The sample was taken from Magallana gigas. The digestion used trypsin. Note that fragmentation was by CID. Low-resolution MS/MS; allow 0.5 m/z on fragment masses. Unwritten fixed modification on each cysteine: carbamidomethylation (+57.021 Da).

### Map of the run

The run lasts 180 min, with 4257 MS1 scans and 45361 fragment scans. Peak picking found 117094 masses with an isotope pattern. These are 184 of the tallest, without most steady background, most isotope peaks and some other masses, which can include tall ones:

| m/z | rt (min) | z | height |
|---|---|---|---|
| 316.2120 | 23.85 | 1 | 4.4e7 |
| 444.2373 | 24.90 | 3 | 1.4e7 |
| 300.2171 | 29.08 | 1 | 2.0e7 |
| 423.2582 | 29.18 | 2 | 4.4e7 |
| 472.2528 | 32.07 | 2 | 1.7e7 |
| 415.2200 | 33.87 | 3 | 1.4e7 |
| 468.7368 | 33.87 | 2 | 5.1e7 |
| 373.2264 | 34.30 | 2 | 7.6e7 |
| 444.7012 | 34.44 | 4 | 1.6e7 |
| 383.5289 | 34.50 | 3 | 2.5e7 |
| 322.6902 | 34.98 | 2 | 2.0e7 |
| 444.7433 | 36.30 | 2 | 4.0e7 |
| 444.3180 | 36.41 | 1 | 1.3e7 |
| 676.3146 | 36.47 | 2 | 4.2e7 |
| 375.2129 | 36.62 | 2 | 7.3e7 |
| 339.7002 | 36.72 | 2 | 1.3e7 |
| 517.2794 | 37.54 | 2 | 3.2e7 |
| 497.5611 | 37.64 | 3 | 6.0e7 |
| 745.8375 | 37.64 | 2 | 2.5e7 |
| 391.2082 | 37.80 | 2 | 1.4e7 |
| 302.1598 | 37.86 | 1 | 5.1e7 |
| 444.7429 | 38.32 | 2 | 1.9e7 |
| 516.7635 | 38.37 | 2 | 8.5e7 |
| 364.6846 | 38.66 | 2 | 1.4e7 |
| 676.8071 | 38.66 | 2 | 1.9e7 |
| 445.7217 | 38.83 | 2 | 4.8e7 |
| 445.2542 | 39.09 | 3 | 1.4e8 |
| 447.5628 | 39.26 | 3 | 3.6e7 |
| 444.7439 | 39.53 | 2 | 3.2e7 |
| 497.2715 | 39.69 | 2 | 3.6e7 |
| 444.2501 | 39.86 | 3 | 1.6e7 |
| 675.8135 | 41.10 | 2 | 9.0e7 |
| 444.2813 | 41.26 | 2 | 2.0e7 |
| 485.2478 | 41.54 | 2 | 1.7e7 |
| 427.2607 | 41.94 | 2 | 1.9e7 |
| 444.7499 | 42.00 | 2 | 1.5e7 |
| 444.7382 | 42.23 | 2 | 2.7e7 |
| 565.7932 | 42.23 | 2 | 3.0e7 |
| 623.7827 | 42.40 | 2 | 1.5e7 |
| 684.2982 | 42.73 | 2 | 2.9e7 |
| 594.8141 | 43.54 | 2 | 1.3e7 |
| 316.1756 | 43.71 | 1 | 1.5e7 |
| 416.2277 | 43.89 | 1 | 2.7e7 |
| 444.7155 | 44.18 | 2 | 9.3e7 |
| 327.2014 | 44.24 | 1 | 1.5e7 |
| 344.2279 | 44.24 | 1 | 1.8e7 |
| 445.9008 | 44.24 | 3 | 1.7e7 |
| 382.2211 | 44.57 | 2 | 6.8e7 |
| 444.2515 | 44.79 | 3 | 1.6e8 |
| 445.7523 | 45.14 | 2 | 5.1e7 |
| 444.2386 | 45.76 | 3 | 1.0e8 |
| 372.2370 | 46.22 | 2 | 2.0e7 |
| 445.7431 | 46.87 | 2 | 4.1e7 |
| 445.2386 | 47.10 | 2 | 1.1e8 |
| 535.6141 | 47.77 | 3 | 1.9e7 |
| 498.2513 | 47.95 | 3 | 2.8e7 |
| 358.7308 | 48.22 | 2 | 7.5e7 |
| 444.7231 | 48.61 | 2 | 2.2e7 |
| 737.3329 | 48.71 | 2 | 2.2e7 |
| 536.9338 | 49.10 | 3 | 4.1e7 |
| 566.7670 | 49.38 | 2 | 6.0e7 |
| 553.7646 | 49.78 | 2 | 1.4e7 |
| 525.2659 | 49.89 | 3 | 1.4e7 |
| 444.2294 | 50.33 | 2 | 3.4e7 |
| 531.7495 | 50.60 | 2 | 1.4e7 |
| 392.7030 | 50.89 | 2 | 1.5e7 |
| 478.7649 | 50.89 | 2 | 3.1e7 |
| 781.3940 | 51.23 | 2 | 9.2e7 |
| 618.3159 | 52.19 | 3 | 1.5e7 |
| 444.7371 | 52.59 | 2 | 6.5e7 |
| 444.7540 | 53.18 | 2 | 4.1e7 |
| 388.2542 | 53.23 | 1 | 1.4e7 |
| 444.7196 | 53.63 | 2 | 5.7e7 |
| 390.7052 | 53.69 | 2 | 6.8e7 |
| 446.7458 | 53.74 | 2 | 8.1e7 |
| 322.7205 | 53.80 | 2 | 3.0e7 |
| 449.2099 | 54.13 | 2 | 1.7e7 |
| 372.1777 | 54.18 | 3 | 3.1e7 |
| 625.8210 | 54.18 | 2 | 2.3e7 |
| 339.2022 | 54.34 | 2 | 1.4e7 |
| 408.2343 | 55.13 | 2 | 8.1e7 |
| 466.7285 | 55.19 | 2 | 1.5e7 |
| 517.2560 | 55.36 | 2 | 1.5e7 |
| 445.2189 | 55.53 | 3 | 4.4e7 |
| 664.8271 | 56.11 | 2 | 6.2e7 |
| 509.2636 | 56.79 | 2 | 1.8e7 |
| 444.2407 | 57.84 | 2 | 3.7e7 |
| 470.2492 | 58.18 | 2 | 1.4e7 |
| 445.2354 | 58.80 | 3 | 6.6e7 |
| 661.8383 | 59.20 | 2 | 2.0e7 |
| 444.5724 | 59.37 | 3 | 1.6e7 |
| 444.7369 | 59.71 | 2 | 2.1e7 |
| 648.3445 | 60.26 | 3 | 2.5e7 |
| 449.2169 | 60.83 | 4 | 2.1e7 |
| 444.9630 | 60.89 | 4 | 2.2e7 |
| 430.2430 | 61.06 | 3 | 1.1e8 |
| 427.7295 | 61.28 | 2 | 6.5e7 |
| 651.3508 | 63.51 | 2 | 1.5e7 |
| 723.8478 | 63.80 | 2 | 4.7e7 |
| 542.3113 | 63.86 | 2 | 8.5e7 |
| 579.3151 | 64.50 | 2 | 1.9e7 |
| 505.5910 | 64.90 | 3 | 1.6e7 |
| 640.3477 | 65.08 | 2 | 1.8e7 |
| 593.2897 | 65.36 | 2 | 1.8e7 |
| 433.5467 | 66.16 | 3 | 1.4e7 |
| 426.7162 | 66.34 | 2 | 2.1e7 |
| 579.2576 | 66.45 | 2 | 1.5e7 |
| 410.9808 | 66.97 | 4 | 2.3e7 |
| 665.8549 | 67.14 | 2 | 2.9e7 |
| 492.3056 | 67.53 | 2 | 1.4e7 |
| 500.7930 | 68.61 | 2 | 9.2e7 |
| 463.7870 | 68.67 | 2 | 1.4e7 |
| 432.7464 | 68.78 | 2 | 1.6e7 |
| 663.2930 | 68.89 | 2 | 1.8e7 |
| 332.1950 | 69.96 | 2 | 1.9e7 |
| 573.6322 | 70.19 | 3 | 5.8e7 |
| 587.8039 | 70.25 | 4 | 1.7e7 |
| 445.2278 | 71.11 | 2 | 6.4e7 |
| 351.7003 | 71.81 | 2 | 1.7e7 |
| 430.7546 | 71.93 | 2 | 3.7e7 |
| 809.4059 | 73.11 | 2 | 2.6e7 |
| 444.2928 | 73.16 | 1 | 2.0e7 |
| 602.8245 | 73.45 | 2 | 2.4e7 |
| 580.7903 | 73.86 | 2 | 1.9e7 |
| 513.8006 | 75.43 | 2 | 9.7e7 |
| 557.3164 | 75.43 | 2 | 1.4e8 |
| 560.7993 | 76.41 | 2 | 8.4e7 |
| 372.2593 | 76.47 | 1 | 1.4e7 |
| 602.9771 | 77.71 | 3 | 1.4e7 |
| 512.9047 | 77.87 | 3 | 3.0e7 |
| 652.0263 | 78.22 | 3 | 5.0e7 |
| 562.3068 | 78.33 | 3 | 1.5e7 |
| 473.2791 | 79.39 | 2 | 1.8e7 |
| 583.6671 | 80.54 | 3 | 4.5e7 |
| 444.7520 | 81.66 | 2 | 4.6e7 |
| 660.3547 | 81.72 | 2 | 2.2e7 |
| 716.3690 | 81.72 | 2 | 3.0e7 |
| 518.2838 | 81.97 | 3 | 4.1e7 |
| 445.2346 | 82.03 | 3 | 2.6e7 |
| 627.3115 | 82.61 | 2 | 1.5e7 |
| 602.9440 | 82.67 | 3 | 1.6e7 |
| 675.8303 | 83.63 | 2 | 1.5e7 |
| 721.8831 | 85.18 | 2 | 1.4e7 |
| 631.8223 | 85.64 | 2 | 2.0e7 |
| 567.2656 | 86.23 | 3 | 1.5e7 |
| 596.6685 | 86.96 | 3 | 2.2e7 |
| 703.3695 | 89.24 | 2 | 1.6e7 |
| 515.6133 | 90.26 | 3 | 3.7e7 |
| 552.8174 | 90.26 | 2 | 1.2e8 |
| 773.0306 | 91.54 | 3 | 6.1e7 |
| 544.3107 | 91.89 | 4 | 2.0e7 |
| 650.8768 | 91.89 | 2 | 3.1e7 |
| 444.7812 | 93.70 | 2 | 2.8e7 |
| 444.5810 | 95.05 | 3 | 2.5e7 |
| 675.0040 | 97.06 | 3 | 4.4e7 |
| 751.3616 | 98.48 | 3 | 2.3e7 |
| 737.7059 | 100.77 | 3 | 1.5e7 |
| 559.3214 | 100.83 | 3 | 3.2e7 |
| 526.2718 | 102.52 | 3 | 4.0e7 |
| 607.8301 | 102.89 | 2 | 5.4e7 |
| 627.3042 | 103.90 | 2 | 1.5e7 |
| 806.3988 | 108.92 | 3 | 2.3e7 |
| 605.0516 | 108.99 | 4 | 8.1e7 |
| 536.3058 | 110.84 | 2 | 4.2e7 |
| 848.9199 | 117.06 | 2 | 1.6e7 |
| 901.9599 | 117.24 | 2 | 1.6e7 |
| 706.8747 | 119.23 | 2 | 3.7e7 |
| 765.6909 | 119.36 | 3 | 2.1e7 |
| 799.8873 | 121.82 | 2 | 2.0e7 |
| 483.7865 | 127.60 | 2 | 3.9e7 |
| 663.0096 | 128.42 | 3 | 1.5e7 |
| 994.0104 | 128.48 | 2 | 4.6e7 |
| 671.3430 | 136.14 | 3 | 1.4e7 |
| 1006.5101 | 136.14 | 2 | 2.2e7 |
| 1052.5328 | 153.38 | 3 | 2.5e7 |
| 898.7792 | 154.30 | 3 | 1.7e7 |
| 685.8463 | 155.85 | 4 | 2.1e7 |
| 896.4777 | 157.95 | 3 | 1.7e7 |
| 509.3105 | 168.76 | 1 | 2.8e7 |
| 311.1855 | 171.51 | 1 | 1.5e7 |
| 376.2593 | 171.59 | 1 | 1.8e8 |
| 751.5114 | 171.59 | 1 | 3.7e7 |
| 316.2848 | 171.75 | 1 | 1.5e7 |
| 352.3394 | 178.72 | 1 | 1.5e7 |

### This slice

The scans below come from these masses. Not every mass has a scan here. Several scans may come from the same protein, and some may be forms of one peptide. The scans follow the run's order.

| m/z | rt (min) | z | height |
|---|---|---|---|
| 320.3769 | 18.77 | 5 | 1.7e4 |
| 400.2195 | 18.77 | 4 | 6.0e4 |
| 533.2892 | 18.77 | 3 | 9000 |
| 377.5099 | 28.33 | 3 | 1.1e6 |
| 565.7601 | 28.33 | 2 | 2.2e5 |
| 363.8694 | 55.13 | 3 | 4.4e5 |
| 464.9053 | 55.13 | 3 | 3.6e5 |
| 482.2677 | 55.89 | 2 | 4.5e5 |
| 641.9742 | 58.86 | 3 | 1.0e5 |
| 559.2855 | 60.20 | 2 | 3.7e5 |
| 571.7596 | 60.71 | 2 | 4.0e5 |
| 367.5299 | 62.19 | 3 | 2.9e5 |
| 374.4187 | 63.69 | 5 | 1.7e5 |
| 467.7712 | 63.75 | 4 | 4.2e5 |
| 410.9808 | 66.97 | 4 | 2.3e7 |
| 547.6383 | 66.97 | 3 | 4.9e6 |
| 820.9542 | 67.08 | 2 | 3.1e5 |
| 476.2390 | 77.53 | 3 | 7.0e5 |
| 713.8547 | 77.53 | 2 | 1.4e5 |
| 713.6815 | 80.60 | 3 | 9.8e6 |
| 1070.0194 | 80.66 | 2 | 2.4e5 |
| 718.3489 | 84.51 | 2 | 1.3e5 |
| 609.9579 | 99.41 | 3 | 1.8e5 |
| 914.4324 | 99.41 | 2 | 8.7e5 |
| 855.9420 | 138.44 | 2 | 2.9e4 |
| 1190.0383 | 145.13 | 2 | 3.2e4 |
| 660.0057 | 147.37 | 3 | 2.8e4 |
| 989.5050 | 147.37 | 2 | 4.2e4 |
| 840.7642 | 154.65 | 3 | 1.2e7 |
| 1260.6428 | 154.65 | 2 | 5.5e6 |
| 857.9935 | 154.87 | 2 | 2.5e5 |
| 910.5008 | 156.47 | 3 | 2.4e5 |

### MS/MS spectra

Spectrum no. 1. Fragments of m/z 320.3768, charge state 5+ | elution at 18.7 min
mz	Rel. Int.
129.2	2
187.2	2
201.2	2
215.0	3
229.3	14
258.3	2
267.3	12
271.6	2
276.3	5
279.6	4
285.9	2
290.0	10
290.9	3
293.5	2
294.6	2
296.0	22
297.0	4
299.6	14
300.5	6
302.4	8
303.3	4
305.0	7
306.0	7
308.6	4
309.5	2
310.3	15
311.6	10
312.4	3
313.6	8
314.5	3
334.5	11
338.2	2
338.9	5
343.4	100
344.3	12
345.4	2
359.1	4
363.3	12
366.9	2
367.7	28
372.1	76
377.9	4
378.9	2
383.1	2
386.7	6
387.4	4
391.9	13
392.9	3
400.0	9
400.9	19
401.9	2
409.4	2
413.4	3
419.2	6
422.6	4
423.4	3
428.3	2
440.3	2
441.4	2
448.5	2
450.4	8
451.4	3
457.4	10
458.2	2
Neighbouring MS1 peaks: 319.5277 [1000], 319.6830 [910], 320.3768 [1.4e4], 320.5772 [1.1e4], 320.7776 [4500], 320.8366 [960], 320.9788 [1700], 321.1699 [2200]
First choice: IDN[Deamidated]NKLTISGKHEK
Confidence: fairly confident
Not ruled out: IDNN[Deamidated]KLTISGKHEK (doubtful)
The doubt is over which residue is modified.
Peak assignments under the best match: y_6^2 at 343.4, y_7^2 at 400.0, b_7^2 at 400.9, y_8^2 at 450.4, b_8^2 or y_12^3 at 457.4

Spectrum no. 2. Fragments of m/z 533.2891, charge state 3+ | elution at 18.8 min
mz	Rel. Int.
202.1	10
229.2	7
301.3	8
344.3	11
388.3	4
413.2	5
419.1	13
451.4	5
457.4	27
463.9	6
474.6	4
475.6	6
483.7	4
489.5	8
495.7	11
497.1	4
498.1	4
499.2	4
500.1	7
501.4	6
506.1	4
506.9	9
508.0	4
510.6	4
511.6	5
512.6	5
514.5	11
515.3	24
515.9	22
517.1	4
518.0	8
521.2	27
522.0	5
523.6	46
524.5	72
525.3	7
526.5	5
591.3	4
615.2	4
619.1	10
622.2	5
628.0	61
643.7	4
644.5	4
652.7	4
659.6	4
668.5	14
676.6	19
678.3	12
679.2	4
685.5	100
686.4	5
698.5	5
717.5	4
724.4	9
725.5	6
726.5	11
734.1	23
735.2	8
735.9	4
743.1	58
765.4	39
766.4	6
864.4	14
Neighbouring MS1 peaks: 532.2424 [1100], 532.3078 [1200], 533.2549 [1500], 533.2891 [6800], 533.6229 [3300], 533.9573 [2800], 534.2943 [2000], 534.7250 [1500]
First choice: IDN[Deamidated]NKLTISGKHEK
Confidence: tentative
Not ruled out: IDNN[Deamidated]KLTISGKHEK (doubtful)
The doubt is over which residue is modified.
Peak assignments under the best match: b_2 at 229.2, b_3 at 344.3, y_3 at 413.2, y_11^3 at 419.1, b_8^2 or y_12^3 at 457.4, y_13^3 at 495.7, y_9^2 at 506.9, y_11-H2O^2 at 619.1, y_11^2 at 628.0, y_12-H2O^2 at 676.6, y_12^2 or y_6 at 685.5, b_13^2 at 726.5, y_13-H2O^2 at 734.1, y_13^2 at 743.1

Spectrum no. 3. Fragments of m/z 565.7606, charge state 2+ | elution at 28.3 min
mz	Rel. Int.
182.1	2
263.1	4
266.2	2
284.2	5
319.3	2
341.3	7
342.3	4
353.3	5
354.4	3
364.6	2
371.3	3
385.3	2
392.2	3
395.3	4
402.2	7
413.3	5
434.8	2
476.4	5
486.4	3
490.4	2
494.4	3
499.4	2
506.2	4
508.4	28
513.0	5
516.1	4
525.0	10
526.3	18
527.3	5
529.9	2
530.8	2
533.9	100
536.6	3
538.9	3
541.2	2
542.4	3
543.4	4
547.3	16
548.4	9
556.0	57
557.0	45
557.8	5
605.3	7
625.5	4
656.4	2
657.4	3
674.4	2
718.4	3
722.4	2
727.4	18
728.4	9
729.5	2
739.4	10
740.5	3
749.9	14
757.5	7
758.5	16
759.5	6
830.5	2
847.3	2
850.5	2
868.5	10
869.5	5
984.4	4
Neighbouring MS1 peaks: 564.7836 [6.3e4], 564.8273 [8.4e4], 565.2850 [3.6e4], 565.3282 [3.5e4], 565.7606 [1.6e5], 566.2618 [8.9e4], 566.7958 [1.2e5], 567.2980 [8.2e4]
First choice: DM[Oxidation]ENVLEHK
Confidence: confident
Peak assignments: b_2 at 263.1, y_2-H2O at 266.2, y_2 at 284.2, b_3 at 392.2, y_3-H2O at 395.3, y_3 at 413.3, b_4 at 506.2, y_8^2 at 508.4, y_4 at 526.3, y_4 isotope at 527.3, b_5 at 605.3, y_5 at 625.5, b_6 at 718.4, y_6-NH3 at 722.4, y_6 at 739.4, y_6 isotope at 740.5, b_7 at 847.3, y_7-H2O at 850.5, y_7 at 868.5, y_7 isotope at 869.5, b_8 at 984.4

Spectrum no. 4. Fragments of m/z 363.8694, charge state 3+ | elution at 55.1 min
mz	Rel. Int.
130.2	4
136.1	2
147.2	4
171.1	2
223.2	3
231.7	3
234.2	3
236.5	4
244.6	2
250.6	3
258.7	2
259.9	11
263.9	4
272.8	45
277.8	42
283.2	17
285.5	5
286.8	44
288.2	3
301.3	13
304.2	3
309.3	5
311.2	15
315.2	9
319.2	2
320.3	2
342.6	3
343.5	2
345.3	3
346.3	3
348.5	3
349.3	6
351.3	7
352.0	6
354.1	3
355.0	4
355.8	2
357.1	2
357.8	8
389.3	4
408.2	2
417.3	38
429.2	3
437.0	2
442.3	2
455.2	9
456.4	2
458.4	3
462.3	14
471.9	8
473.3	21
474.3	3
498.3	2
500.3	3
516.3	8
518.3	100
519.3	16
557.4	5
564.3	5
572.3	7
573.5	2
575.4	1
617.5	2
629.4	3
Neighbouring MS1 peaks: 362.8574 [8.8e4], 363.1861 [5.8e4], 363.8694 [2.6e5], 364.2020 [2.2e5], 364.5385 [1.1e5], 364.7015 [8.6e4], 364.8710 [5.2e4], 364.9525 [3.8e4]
First choice: KGWTVEELK
Confidence: confident
Peak assignments: y_1 at 147.2, y_4^2 at 259.9, b_5-H2O^2 at 277.8, b_5^2 at 286.8, y_3 at 389.3, b_4-H2O at 455.2, b_4-H2O isotope at 456.4, b_4 at 473.3, b_4 isotope at 474.3, y_4 at 518.3, y_4 isotope at 519.3, b_5 at 572.3, b_5 isotope at 573.5, y_5 at 617.5

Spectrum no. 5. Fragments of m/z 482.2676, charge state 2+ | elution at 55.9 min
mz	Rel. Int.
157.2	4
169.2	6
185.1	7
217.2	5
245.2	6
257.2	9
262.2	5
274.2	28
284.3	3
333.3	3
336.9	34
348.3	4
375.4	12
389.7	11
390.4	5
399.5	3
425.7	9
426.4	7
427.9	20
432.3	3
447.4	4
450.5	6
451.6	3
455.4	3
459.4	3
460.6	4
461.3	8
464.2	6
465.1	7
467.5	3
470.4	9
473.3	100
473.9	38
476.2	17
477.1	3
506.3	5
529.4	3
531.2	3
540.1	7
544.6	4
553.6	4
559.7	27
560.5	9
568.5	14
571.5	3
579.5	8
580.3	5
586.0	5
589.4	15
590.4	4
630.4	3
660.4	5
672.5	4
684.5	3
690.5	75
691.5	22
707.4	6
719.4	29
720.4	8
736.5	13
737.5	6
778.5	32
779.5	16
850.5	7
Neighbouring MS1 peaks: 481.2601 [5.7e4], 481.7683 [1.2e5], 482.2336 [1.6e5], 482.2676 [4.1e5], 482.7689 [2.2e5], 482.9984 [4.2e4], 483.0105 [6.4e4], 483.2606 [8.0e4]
First choice: LCTLTLSR
Confidence: confident
Peak assignments: y_1-H2O at 157.2, y_2-NH3 at 245.2, b_2-NH3 at 257.2, y_2 at 262.2, b_2 at 274.2, y_6-H2O^2 at 336.9, y_3 or b_3 at 375.4, y_7^2 at 425.7, y_4-NH3 at 459.4, b_4-H2O at 470.4, precursor-H2O^2 at 473.3, y_4 at 476.2, y_4 isotope at 477.1, b_5 or y_5 at 589.4, y_6-H2O at 672.5, b_6-H2O at 684.5, y_6 at 690.5, y_6 isotope at 691.5, y_7 at 850.5

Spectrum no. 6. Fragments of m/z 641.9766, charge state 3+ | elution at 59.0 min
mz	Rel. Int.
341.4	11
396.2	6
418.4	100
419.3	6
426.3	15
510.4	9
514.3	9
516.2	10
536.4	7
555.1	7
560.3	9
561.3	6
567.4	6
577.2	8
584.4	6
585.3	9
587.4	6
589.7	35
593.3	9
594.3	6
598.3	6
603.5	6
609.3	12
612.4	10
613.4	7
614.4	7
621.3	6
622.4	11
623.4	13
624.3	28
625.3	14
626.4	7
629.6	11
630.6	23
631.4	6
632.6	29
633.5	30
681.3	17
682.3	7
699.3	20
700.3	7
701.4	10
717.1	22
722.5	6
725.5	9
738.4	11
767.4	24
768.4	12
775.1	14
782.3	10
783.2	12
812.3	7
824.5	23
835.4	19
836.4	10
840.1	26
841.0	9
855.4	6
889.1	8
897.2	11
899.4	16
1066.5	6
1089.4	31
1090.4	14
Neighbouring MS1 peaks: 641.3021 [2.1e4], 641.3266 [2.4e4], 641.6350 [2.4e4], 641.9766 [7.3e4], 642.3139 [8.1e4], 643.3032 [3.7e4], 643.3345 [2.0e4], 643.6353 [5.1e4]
First choice: MNDMGDKPSLPGPSAPGPR
Confidence: fairly confident
Peak assignments: y_7^2 at 341.4, y_9^2 at 418.4, y_4 at 426.3, b_10-H2O^2 at 536.4, y_6 at 584.4, b_12^2 at 622.4, y_7 at 681.3, y_7 isotope at 682.3, y_15^2 at 717.1, y_8 at 738.4, y_16^2 at 782.3, y_9 at 835.4, y_9 isotope at 836.4, y_17^2 at 840.1, y_18^2 at 897.2, b_10 at 1089.4, b_10 isotope at 1090.4

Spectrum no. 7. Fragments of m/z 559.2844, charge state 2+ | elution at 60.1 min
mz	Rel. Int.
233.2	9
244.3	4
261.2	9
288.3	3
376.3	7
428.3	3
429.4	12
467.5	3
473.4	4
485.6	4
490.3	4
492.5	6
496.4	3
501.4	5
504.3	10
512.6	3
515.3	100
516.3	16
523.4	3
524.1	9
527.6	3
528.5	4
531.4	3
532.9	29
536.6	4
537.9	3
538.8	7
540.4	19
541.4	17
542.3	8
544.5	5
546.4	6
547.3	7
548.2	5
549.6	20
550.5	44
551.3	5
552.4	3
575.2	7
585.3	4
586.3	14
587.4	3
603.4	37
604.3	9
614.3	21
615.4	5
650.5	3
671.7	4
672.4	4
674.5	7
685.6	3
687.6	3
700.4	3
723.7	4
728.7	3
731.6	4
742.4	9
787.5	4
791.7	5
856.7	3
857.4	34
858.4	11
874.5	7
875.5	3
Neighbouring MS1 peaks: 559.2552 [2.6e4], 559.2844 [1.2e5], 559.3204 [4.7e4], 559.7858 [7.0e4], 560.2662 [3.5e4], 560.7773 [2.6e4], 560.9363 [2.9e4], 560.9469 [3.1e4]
First choice: FLDQVPNER
Confidence: confident
Peak assignments: a_2 at 233.2, b_2 at 261.2, b_3 at 376.3, y_7^2 at 429.4, b_4 at 504.3, y_4 at 515.3, y_4 isotope at 516.3, precursor-H2O^2 at 550.5, b_5-H2O at 585.3, b_5-NH3 at 586.3, b_5-NH3 isotope at 587.4, b_5 at 603.4, b_5 isotope at 604.3, y_5 at 614.3, y_5 isotope at 615.4, b_6 at 700.4, y_6 at 742.4, y_7 at 857.4, y_7 isotope at 858.4

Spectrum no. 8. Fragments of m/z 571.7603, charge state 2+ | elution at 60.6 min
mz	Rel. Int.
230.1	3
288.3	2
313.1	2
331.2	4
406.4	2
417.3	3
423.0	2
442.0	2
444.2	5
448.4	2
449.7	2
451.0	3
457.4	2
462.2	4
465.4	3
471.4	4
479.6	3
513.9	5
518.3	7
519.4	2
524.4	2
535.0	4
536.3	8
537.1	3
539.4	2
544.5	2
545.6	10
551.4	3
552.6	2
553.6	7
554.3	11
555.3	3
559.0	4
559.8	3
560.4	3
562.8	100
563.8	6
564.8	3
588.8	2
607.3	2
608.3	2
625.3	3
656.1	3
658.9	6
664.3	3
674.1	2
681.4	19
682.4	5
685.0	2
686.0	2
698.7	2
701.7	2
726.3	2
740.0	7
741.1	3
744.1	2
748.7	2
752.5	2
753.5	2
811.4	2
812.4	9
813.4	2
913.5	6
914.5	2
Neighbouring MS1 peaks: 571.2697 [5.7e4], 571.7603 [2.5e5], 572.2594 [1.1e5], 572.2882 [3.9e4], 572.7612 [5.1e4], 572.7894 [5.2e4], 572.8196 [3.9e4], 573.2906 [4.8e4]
First choice: DNTMYTEIR
Confidence: confident
Peak assignments: b_2 at 230.1, b_3-H2O at 313.1, b_3 at 331.2, y_3 at 417.3, b_4-H2O at 444.2, b_4 at 462.2, y_4 at 518.3, y_4 isotope at 519.4, precursor-H2O^2 at 562.8, b_5-H2O at 607.3, b_5 at 625.3, y_5 at 681.4, y_5 isotope at 682.4, b_6 at 726.3, y_6 at 812.4, y_6 isotope at 813.4, y_7 at 913.5, y_7 isotope at 914.5

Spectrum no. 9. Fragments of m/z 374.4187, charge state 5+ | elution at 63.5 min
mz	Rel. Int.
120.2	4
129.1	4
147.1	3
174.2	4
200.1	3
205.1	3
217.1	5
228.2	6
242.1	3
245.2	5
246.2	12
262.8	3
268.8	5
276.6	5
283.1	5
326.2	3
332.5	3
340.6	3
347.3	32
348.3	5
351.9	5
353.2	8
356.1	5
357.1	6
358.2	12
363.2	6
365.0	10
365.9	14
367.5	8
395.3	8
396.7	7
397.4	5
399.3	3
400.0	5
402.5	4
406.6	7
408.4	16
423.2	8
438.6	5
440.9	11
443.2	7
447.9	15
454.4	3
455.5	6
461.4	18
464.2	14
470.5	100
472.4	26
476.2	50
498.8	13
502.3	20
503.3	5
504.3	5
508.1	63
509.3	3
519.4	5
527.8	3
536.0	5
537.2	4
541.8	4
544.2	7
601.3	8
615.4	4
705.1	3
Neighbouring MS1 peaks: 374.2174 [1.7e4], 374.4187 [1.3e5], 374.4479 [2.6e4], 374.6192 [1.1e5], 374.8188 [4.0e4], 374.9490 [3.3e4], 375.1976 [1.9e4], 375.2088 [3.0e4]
First choice: VKLSVHQFKPEDITVK
Confidence: confident
Peak assignments: F immonium at 120.2, y_1 at 147.1, y_2 at 246.2, y_3 at 347.3, y_11^3 at 447.9, b_8-H2O^2 at 461.4, b_8^2 or b_12^3 at 470.5, b_13^3 at 508.1

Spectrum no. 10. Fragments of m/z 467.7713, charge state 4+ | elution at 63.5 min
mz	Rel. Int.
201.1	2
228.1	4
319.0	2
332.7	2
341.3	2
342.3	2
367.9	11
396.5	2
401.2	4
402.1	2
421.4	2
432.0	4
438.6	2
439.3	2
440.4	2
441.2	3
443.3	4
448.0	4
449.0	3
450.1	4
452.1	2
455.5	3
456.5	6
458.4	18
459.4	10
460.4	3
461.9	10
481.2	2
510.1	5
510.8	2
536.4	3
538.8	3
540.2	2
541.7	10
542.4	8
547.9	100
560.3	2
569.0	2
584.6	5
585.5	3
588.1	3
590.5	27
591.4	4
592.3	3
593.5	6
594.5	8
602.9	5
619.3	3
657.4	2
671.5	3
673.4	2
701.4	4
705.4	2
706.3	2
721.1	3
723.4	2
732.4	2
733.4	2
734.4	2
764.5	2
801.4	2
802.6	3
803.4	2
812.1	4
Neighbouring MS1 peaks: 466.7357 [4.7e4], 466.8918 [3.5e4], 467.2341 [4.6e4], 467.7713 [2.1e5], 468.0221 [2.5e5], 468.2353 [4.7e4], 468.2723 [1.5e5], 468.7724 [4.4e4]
First choice: VKLSVHQFKPEDITVK
Confidence: confident
Peak assignments: y_9^2 at 538.8, b_14^3 or y_14-H2O^3 at 541.7, y_14^3 at 547.9, y_15^3 at 590.5, y_10^2 at 602.9, y_11^2 at 671.5

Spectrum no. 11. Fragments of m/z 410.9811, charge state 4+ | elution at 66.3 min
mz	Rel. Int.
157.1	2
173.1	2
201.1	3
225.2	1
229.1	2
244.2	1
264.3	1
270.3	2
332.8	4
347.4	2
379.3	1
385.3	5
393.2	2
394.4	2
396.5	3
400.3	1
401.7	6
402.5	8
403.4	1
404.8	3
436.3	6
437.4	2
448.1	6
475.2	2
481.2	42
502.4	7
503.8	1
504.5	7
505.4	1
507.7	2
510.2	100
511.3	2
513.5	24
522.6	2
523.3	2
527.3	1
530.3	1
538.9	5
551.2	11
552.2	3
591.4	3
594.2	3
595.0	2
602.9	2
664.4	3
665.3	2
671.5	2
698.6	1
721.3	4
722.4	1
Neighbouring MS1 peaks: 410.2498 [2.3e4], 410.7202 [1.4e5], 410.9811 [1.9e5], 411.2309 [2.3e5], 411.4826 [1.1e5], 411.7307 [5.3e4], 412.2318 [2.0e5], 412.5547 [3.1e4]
Relative to scan 10, the neutral mass is about 227.16 Da lighter. Recurring here: that scan's y_9^2, y_10^2 and y_11^2.
First choice: LSVHQFKPEDITVK
Confidence: confident
Peak assignments: b_2 at 201.1, y_12^3 at 481.2, y_13^3 at 510.2, y_9^2 at 538.9, b_10^2 at 591.4, y_10^2 at 602.9, y_11^2 at 671.5

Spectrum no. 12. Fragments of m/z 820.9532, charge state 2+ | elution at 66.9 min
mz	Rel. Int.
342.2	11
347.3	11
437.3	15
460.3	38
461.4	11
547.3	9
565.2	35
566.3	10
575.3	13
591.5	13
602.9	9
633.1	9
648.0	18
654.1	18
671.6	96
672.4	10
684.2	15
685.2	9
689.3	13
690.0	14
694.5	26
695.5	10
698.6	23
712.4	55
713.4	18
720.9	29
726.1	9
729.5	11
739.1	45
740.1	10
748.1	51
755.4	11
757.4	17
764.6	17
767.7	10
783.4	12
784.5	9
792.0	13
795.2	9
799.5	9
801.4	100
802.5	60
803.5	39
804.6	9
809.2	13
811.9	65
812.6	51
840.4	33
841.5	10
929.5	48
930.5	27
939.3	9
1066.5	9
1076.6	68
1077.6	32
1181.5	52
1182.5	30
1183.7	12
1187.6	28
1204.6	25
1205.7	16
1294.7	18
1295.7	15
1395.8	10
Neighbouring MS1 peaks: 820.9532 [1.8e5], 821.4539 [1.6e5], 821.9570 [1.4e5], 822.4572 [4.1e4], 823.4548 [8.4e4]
First choice: LSVHQFKPEDITVK
Confidence: confident
Peak assignments: y_3 at 347.3, b_4 at 437.3, y_4 at 460.3, y_4 isotope at 461.4, b_5-H2O at 547.3, b_5 at 565.2, b_5 isotope at 566.3, y_5 at 575.3, y_10^2 at 602.9, b_11^2 at 648.0, y_11^2 at 671.6, b_6 at 712.4, b_6 isotope at 713.4, y_12^2 at 720.9, b_13^2 at 748.1, y_13^2 at 764.6, y_7-H2O at 783.4, y_7 at 801.4, y_7 isotope at 802.5, precursor-H2O^2 at 811.9, b_7 at 840.4, b_7 isotope at 841.5, y_8 at 929.5, y_8 isotope at 930.5, b_9 at 1066.5, y_9 at 1076.6, y_9 isotope at 1077.6, b_10 at 1181.5, b_10 isotope at 1182.5, y_10-NH3 at 1187.6, y_10 at 1204.6, y_10 isotope at 1205.7, b_11 at 1294.7, b_11 isotope at 1295.7, b_12 at 1395.8

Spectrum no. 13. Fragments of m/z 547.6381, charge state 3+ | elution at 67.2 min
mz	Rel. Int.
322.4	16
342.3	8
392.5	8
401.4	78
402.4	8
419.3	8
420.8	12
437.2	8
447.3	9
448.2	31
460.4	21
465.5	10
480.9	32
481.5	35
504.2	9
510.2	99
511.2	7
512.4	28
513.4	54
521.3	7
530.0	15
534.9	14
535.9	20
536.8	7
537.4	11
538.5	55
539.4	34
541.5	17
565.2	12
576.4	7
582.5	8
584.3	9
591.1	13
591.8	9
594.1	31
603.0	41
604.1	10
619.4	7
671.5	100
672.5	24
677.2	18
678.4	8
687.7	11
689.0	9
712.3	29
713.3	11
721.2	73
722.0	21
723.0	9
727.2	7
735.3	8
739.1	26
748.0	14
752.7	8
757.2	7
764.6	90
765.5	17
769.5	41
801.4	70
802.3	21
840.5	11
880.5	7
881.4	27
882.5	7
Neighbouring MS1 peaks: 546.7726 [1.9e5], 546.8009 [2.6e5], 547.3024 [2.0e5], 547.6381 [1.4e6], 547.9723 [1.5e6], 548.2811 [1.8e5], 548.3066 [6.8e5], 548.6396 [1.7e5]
The same neutral mass as scan 12, in a different charge state and at about the same time. The peaks in common include that scan's b_6, b_7, b_13^2, y_7, y_10^2, y_11^2, y_12^2 and y_13^2.
First choice: LSVHQFKPEDITVK
Confidence: confident
Peak assignments: y_7^2 at 401.4, b_4-H2O at 419.3, b_7^2 at 420.8, b_4 at 437.2, y_11^3 at 448.2, y_4 or b_8-H2O^2 at 460.4, y_8^2 at 465.5, y_12^3 at 480.9, y_13^3 at 510.2, b_5 at 565.2, y_10^2 at 603.0, y_11^2 at 671.5, b_6 at 712.3, b_6 isotope at 713.3, y_12^2 at 721.2, b_13^2 at 748.0, y_13^2 at 764.6, y_7 at 801.4, y_7 isotope at 802.3, b_7 at 840.5

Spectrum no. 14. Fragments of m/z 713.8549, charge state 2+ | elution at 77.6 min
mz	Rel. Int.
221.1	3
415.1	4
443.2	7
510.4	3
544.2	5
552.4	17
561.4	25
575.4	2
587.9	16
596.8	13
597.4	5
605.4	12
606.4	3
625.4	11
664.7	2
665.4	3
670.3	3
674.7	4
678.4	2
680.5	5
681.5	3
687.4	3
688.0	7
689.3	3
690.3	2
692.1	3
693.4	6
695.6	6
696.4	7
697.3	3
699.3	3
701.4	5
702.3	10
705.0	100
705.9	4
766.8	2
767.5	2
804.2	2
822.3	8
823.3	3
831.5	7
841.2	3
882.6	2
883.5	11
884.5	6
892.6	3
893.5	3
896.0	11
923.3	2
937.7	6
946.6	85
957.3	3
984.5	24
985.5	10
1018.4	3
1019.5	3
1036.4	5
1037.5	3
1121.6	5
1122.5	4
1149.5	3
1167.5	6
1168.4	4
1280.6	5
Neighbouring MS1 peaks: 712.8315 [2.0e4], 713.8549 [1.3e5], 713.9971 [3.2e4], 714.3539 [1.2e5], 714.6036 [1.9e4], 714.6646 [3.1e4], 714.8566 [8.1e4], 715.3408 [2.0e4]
First choice: SFAHTYDTIMLK
Confidence: confident
Peak assignments: a_4 at 415.1, b_4 at 443.2, b_5 at 544.2, y_9-H2O^2 at 552.4, y_9^2 at 561.4, y_10-H2O^2 at 587.9, y_10^2 at 596.8, y_5 at 605.4, y_5 isotope at 606.4, y_11^2 at 670.3, b_6-H2O at 689.3, y_6-H2O at 702.3, precursor-H2O^2 at 705.0, b_7-H2O at 804.2, b_7 at 822.3, b_7 isotope at 823.3, y_7 at 883.5, y_7 isotope at 884.5, b_8 at 923.3, y_8 at 984.5, y_8 isotope at 985.5, b_9-H2O at 1018.4, b_9 at 1036.4, b_9 isotope at 1037.5, y_9 at 1121.6, y_9 isotope at 1122.5, b_10-H2O at 1149.5, b_10 at 1167.5, b_10 isotope at 1168.4, b_11 at 1280.6

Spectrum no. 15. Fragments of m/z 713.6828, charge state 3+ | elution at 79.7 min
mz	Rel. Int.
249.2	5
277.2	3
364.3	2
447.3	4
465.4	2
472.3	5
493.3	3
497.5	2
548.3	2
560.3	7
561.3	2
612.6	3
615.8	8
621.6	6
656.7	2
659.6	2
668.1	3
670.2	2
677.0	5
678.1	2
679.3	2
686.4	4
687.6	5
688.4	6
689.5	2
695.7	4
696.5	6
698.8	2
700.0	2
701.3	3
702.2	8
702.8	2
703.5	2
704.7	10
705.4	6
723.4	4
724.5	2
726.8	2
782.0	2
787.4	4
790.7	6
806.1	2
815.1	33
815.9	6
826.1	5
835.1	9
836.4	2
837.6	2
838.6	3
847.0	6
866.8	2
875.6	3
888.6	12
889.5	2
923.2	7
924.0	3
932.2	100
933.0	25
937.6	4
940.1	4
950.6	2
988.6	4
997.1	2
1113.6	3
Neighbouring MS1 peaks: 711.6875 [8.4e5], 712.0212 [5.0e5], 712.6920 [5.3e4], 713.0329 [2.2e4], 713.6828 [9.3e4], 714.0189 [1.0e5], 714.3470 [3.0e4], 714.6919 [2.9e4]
First choice: YLSFPARGEDSEVQIGENK
Confidence: confident
Peak assignments: a_2 at 249.2, b_2 at 277.2, y_4 at 447.3, b_12^2 at 677.0, b_6 at 679.3, y_6 at 688.4, y_6 isotope at 689.5, y_7 at 787.4, y_15^2 at 815.1, b_7 at 835.1, b_15^2 at 847.0, y_16^2 at 888.6, y_17^2 at 932.2, b_17^2 at 940.1, b_18^2 at 997.1

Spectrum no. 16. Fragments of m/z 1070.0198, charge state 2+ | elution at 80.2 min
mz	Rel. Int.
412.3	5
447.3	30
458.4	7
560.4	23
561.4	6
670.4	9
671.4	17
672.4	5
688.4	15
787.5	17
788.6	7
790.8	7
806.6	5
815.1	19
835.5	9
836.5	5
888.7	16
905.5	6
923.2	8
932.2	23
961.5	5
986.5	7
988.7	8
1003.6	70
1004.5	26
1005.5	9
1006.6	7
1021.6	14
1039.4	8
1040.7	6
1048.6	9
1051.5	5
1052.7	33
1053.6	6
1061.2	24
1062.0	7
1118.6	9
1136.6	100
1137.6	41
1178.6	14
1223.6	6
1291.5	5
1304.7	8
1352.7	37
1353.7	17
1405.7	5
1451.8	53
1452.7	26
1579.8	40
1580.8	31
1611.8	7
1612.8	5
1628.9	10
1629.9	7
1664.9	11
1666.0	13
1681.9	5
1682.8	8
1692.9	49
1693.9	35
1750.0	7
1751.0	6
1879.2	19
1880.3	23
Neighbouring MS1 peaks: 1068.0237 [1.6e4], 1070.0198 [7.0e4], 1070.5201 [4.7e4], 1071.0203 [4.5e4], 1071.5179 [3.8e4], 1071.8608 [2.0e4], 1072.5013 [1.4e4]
The same neutral mass as scan 15, at another charge and at about the same time. Recurring here: scan 15's b_7, y_4, y_6, y_7, y_15^2, y_16^2 and y_17^2.
First choice: YLSFPARGEDSEVQIGENK
Confidence: confident
Peak assignments: y_4 at 447.3, y_5 at 560.4, y_5 isotope at 561.4, y_6-H2O at 670.4, y_6-NH3 at 671.4, y_6-NH3 isotope at 672.4, y_6 at 688.4, y_7 at 787.5, y_7 isotope at 788.6, y_15^2 at 815.1, b_7 at 835.5, b_7 isotope at 836.5, y_16^2 at 888.7, y_17-H2O^2 at 923.2, y_17^2 at 932.2, y_9-NH3 at 986.5, y_18^2 at 988.7, y_9 at 1003.6, b_9 at 1021.6, precursor-H2O^2 at 1061.2, y_10 at 1118.6, b_10 at 1136.6, b_10 isotope at 1137.6, b_11 at 1223.6, y_12 at 1304.7, b_12 at 1352.7, b_12 isotope at 1353.7, b_13 at 1451.8, b_13 isotope at 1452.7, b_14 at 1579.8, b_14 isotope at 1580.8, y_15-NH3 at 1611.8, y_15-NH3 isotope at 1612.8, y_15 at 1628.9, y_15 isotope at 1629.9, a_15 at 1664.9, b_15 at 1692.9, b_15 isotope at 1693.9, b_16 at 1750.0, b_16 isotope at 1751.0

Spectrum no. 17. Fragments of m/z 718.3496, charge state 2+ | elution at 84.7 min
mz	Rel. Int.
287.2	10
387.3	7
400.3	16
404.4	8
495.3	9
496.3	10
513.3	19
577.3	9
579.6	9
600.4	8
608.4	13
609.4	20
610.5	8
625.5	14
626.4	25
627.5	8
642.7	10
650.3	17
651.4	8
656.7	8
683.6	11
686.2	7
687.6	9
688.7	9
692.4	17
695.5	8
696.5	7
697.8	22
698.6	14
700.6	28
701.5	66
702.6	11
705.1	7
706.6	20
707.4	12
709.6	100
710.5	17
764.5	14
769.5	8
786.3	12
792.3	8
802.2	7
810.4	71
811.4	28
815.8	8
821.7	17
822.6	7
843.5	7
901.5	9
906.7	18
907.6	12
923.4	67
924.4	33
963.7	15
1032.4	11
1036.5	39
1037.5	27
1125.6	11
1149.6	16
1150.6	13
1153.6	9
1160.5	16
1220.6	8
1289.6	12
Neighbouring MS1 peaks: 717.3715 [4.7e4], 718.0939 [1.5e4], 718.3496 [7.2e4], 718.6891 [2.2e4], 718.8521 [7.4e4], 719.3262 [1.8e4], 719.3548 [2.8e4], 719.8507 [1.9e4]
First choice: NTALLLCDMQEK
Confidence: confident
Peak assignments: b_3 at 287.2, y_3-NH3 at 387.3, b_4 at 400.3, y_3 at 404.4, b_5-H2O at 495.3, b_5-NH3 at 496.3, b_5 at 513.3, b_6-H2O at 608.4, b_6-NH3 at 609.4, b_6-NH3 isotope at 610.5, b_6 at 626.4, b_6 isotope at 627.5, y_5 at 650.3, y_5 isotope at 651.4, precursor-H2O^2 at 709.6, b_7-NH3 at 769.5, y_6-H2O at 792.3, y_6 at 810.4, y_6 isotope at 811.4, b_8 at 901.5, y_7 at 923.4, y_7 isotope at 924.4, b_9 at 1032.4, y_8 at 1036.5, y_8 isotope at 1037.5, y_9 at 1149.6, y_9 isotope at 1150.6, b_10 at 1160.5, y_10 at 1220.6, b_11 at 1289.6

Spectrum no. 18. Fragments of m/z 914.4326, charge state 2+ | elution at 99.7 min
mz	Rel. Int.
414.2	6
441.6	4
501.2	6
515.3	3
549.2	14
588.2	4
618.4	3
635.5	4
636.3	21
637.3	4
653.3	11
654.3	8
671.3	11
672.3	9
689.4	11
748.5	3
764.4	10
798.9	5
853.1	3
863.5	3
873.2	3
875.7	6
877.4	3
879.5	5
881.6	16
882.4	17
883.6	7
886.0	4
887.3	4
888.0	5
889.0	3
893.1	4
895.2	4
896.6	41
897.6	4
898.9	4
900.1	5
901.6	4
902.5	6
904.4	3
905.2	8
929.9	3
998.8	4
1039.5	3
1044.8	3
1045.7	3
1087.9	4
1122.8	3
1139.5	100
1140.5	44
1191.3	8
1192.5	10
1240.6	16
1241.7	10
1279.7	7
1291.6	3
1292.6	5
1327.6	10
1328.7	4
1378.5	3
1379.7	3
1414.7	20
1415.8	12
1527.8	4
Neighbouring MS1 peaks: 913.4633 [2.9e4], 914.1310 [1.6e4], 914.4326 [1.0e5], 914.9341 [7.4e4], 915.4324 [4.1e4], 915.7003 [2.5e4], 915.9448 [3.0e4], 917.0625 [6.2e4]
First choice: NADISSTPMFQSPAFSK
Confidence: confident
Peak assignments: b_4 at 414.2, b_5 at 501.2, y_5 at 549.2, b_6 at 588.2, y_6-H2O at 618.4, y_6 at 636.3, y_6 isotope at 637.3, b_7-H2O at 671.3, b_7 at 689.4, y_7 at 764.4, y_10 at 1139.5, y_10 isotope at 1140.5, b_11 at 1192.5, y_11 at 1240.6, y_11 isotope at 1241.7, b_12 at 1279.7, y_12 at 1327.6, y_12 isotope at 1328.7, y_13 at 1414.7, y_13 isotope at 1415.8, y_14 at 1527.8

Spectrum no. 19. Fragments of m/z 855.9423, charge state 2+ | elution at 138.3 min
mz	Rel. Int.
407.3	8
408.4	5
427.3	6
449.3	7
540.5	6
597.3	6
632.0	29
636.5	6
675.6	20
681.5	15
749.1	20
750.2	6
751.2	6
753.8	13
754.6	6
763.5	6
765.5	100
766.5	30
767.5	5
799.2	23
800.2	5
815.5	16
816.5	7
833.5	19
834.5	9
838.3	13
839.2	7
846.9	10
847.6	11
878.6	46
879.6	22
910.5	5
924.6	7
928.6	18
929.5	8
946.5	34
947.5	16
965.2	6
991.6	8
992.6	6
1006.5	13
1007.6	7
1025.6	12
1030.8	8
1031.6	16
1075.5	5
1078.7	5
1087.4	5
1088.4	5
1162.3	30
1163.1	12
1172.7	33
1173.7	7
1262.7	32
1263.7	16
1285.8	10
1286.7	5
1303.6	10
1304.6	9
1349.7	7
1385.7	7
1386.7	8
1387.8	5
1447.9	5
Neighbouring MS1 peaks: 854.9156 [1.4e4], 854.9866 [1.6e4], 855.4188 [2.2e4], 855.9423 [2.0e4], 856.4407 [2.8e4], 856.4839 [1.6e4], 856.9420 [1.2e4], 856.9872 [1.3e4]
First choice: DVFSPSSILPASFTSR
Confidence: confident
Peak assignments: b_4 at 449.3, y_5 at 597.3, y_12^2 at 632.0, y_13^2 at 675.6, y_14^2 at 749.1, y_7 at 765.5, y_7 isotope at 766.5, b_8-H2O at 815.5, b_8-H2O isotope at 816.5, b_8 at 833.5, b_8 isotope at 834.5, precursor-H2O^2 at 846.9, y_8 at 878.6, y_8 isotope at 879.6, b_9-H2O at 928.6, b_9-H2O isotope at 929.5, b_9 at 946.5, b_9 isotope at 947.5, y_9 at 991.6, y_9 isotope at 992.6, b_10-H2O at 1025.6, y_10 at 1078.7, y_12 at 1262.7, y_12 isotope at 1263.7, y_13 at 1349.7

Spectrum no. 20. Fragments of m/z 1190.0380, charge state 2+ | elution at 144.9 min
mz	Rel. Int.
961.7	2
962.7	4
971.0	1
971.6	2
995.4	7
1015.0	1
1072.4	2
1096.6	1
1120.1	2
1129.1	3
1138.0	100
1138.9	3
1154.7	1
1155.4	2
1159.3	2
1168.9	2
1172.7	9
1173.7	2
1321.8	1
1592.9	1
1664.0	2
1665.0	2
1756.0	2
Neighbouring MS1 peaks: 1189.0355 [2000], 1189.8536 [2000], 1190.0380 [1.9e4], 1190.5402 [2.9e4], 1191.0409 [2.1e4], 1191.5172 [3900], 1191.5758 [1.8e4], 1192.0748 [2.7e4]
First choice: no reliable match

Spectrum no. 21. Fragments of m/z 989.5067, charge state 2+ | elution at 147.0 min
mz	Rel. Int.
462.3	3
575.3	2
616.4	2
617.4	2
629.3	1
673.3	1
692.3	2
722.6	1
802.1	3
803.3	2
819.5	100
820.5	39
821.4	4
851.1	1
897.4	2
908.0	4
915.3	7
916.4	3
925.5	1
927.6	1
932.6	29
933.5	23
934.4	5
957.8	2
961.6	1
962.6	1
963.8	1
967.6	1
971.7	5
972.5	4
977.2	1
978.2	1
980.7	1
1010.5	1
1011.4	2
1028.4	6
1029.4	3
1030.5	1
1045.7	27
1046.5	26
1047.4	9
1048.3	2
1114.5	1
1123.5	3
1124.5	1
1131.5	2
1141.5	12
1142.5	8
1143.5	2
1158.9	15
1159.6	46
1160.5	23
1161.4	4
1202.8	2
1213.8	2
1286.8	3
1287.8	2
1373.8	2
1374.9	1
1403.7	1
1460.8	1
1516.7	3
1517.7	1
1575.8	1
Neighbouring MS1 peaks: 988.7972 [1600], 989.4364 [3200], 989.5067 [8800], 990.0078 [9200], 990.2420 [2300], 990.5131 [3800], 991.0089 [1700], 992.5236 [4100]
First choice: SGEEDSSQILIPFISEVK
Confidence: confident
Peak assignments: y_4 at 462.3, y_7 at 819.5, y_7 isotope at 820.5, y_8 at 932.6, b_9 at 933.5, b_9 isotope at 934.4, y_9 at 1045.7, b_11-H2O at 1141.5, b_11-H2O isotope at 1142.5, y_10 at 1158.9, b_11 at 1159.6, b_11 isotope at 1160.5, y_11 at 1286.8, y_11 isotope at 1287.8, b_14 at 1516.7, b_14 isotope at 1517.7

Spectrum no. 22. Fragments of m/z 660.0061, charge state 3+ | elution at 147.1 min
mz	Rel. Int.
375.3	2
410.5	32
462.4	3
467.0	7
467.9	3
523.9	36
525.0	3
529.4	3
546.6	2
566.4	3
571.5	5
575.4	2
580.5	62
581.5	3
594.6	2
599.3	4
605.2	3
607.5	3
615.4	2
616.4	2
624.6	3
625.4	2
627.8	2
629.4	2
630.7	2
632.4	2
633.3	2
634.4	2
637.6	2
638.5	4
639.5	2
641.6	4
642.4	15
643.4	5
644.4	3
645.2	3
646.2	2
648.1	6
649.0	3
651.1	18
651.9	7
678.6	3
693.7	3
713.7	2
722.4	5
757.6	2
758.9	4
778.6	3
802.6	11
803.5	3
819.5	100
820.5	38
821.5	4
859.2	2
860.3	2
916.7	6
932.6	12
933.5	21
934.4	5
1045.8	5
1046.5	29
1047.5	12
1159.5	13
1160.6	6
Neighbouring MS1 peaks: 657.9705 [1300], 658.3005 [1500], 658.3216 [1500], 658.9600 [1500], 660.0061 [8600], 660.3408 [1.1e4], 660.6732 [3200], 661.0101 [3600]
The same neutral mass as scan 21, at another charge and at about the same time. Shared peaks include scan 21's b_9, b_11, y_4, y_7, y_8 and y_9.
First choice: SGEEDSSQILIPFISEVK
Confidence: confident
Peak assignments: y_3 at 375.3, y_7^2 at 410.5, y_4 at 462.4, y_5 at 575.4, b_6 at 605.2, b_15^2 at 802.6, y_7 at 819.5, y_7 isotope at 820.5, y_8 at 932.6, b_9 at 933.5, b_9 isotope at 934.4, y_9 at 1045.8, b_10 at 1046.5, b_10 isotope at 1047.5, b_11 at 1159.5, b_11 isotope at 1160.6

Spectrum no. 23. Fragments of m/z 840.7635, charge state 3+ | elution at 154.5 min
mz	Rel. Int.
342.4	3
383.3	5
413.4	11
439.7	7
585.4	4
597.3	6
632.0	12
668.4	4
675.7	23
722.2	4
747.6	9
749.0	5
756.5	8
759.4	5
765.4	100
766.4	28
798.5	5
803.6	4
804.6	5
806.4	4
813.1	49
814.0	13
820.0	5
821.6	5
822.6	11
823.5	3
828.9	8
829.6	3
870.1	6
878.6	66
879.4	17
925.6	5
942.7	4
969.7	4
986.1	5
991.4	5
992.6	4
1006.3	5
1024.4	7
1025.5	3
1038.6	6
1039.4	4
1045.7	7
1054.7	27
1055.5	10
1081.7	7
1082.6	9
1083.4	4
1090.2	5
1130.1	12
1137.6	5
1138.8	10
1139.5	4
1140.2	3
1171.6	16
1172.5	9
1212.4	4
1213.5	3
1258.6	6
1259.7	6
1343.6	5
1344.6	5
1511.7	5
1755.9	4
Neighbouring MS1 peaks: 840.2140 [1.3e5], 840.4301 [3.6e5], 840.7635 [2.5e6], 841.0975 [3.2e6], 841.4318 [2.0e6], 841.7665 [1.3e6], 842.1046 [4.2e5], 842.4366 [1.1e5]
Relative to scan 19, the neutral mass is about 809.40 Da heavier. The peaks in common include scan 19's y_5, y_7, y_9, y_12^2, y_13^2 and y_14^2. Moved by the same mass: that scan's b_4 to 1258.6 (b_11 here), b_9 to 1755.9 (b_16 here).
First choice: VELAPWNDVFSPSSILPASFTSR
Confidence: confident
Peak assignments: b_3 at 342.4, y_7^2 at 383.3, b_4 at 413.4, y_8^2 at 439.7, y_5 at 597.3, y_12^2 at 632.0, y_13^2 at 675.7, y_14^2 at 749.0, b_14-H2O^2 at 756.5, y_7 at 765.4, y_7 isotope at 766.4, y_15^2 at 798.5, b_15-H2O^2 at 813.1, y_8 or b_16^2 at 878.6, b_8 at 925.6, y_9 at 991.4, y_9 isotope at 992.6, b_9 at 1024.4, b_9 isotope at 1025.5, y_19-H2O^2 at 1045.7, y_19^2 at 1054.7, y_20^2 at 1090.2, b_21^2 at 1130.1, b_10 at 1171.6, b_10 isotope at 1172.5, b_11 at 1258.6, b_11 isotope at 1259.7, b_14-H2O at 1511.7, b_16 at 1755.9

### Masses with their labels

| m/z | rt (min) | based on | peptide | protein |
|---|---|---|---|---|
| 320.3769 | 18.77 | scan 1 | IDN[Deamidated]NKLTISGKHEK (site uncertain) | SHSP domain-containing protein (A0A8W8IZC7) |
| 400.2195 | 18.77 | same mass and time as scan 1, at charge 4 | IDN[Deamidated]NKLTISGKHEK (site uncertain) | SHSP domain-containing protein (A0A8W8IZC7) |
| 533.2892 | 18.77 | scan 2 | IDN[Deamidated]NKLTISGKHEK (uncertain) | SHSP domain-containing protein (A0A8W8IZC7), if the peptide is right |
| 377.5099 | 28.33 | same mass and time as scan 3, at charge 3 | DM[Oxidation]ENVLEHK | SHSP domain-containing protein (A0A8W8IZC7) |
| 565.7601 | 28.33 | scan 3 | DM[Oxidation]ENVLEHK | SHSP domain-containing protein (A0A8W8IZC7) |
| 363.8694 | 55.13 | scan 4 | KGWTVEELK | Poly [ADP-ribose] polymerase (A0A8W8IRG6) |
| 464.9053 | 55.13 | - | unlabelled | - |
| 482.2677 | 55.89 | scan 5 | LCTLTLSR | Phosphofurin acidic cluster sorting protein 2 (A0A8W8IEZ0) |
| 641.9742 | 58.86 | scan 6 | MNDMGDKPSLPGPSAPGPR | Poly [ADP-ribose] polymerase (A0A8W8IRG6) |
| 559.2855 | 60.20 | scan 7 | FLDQVPNER | Protein arginine methyltransferase NDUFAF7 (K1R8E9) |
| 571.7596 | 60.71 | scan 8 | DNTMYTEIR | Poly [ADP-ribose] polymerase (A0A8W8IRG6) |
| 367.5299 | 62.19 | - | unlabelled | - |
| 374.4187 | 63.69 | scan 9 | VKLSVHQFKPEDITVK | SHSP domain-containing protein (A0A8W8IZC7) |
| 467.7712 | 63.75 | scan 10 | VKLSVHQFKPEDITVK | SHSP domain-containing protein (A0A8W8IZC7) |
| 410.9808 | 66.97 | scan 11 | LSVHQFKPEDITVK | SHSP domain-containing protein (A0A8W8IZC7) |
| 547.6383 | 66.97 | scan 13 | LSVHQFKPEDITVK | SHSP domain-containing protein (A0A8W8IZC7) |
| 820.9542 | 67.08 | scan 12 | LSVHQFKPEDITVK | SHSP domain-containing protein (A0A8W8IZC7) |
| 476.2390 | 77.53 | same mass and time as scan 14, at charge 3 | SFAHTYDTIMLK | Poly [ADP-ribose] polymerase (A0A8W8IRG6) |
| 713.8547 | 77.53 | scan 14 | SFAHTYDTIMLK | Poly [ADP-ribose] polymerase (A0A8W8IRG6) |
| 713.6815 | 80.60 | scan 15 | YLSFPARGEDSEVQIGENK | SHSP domain-containing protein (A0A8W8IZC7) |
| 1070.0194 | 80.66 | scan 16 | YLSFPARGEDSEVQIGENK | SHSP domain-containing protein (A0A8W8IZC7) |
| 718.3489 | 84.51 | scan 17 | NTALLLCDMQEK | Isochorismatase domain-containing protein 2, mitochondrial (K1PJT0) |
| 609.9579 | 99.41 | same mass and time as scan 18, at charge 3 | NADISSTPMFQSPAFSK | Poly [ADP-ribose] polymerase (A0A8W8IRG6) |
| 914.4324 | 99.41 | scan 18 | NADISSTPMFQSPAFSK | Poly [ADP-ribose] polymerase (A0A8W8IRG6) |
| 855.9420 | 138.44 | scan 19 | DVFSPSSILPASFTSR | a variant or close relative of SHSP domain-containing protein (A0A8W8IZC7) |
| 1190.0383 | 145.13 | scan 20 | unlabelled | - |
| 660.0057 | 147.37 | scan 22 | SGEEDSSQILIPFISEVK | Phosphofurin acidic cluster sorting protein 2 (A0A8W8IEZ0) |
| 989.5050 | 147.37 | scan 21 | SGEEDSSQILIPFISEVK | Phosphofurin acidic cluster sorting protein 2 (A0A8W8IEZ0) |
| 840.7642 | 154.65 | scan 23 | VELAPWNDVFSPSSILPASFTSR | a variant or close relative of SHSP domain-containing protein (A0A8W8IZC7) |
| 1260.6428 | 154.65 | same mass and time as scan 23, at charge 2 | VELAPWNDVFSPSSILPASFTSR | a variant or close relative of SHSP domain-containing protein (A0A8W8IZC7) |
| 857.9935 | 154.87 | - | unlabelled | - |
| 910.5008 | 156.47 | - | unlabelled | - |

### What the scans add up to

- Scans 1, 3, 9, 10, 11, 12, 13, 15, 16, 19 and 23: 7 peptides of SHSP domain-containing protein (A0A8W8IZC7, Magallana gigas) or of its close relatives. Scan 2 may belong here too.
- Scans 4, 6, 8, 14 and 18: 5 peptides of Poly [ADP-ribose] polymerase (A0A8W8IRG6, Magallana gigas). These scans cover residues 42-60, 102-118, 155-163, 184-195 and 221-229 of its 2757 residues.
- Scans 5, 21 and 22: 2 peptides of Phosphofurin acidic cluster sorting protein 2 (A0A8W8IEZ0, Magallana gigas). These scans cover residues 37-44 and 596-613 of its 827 residues.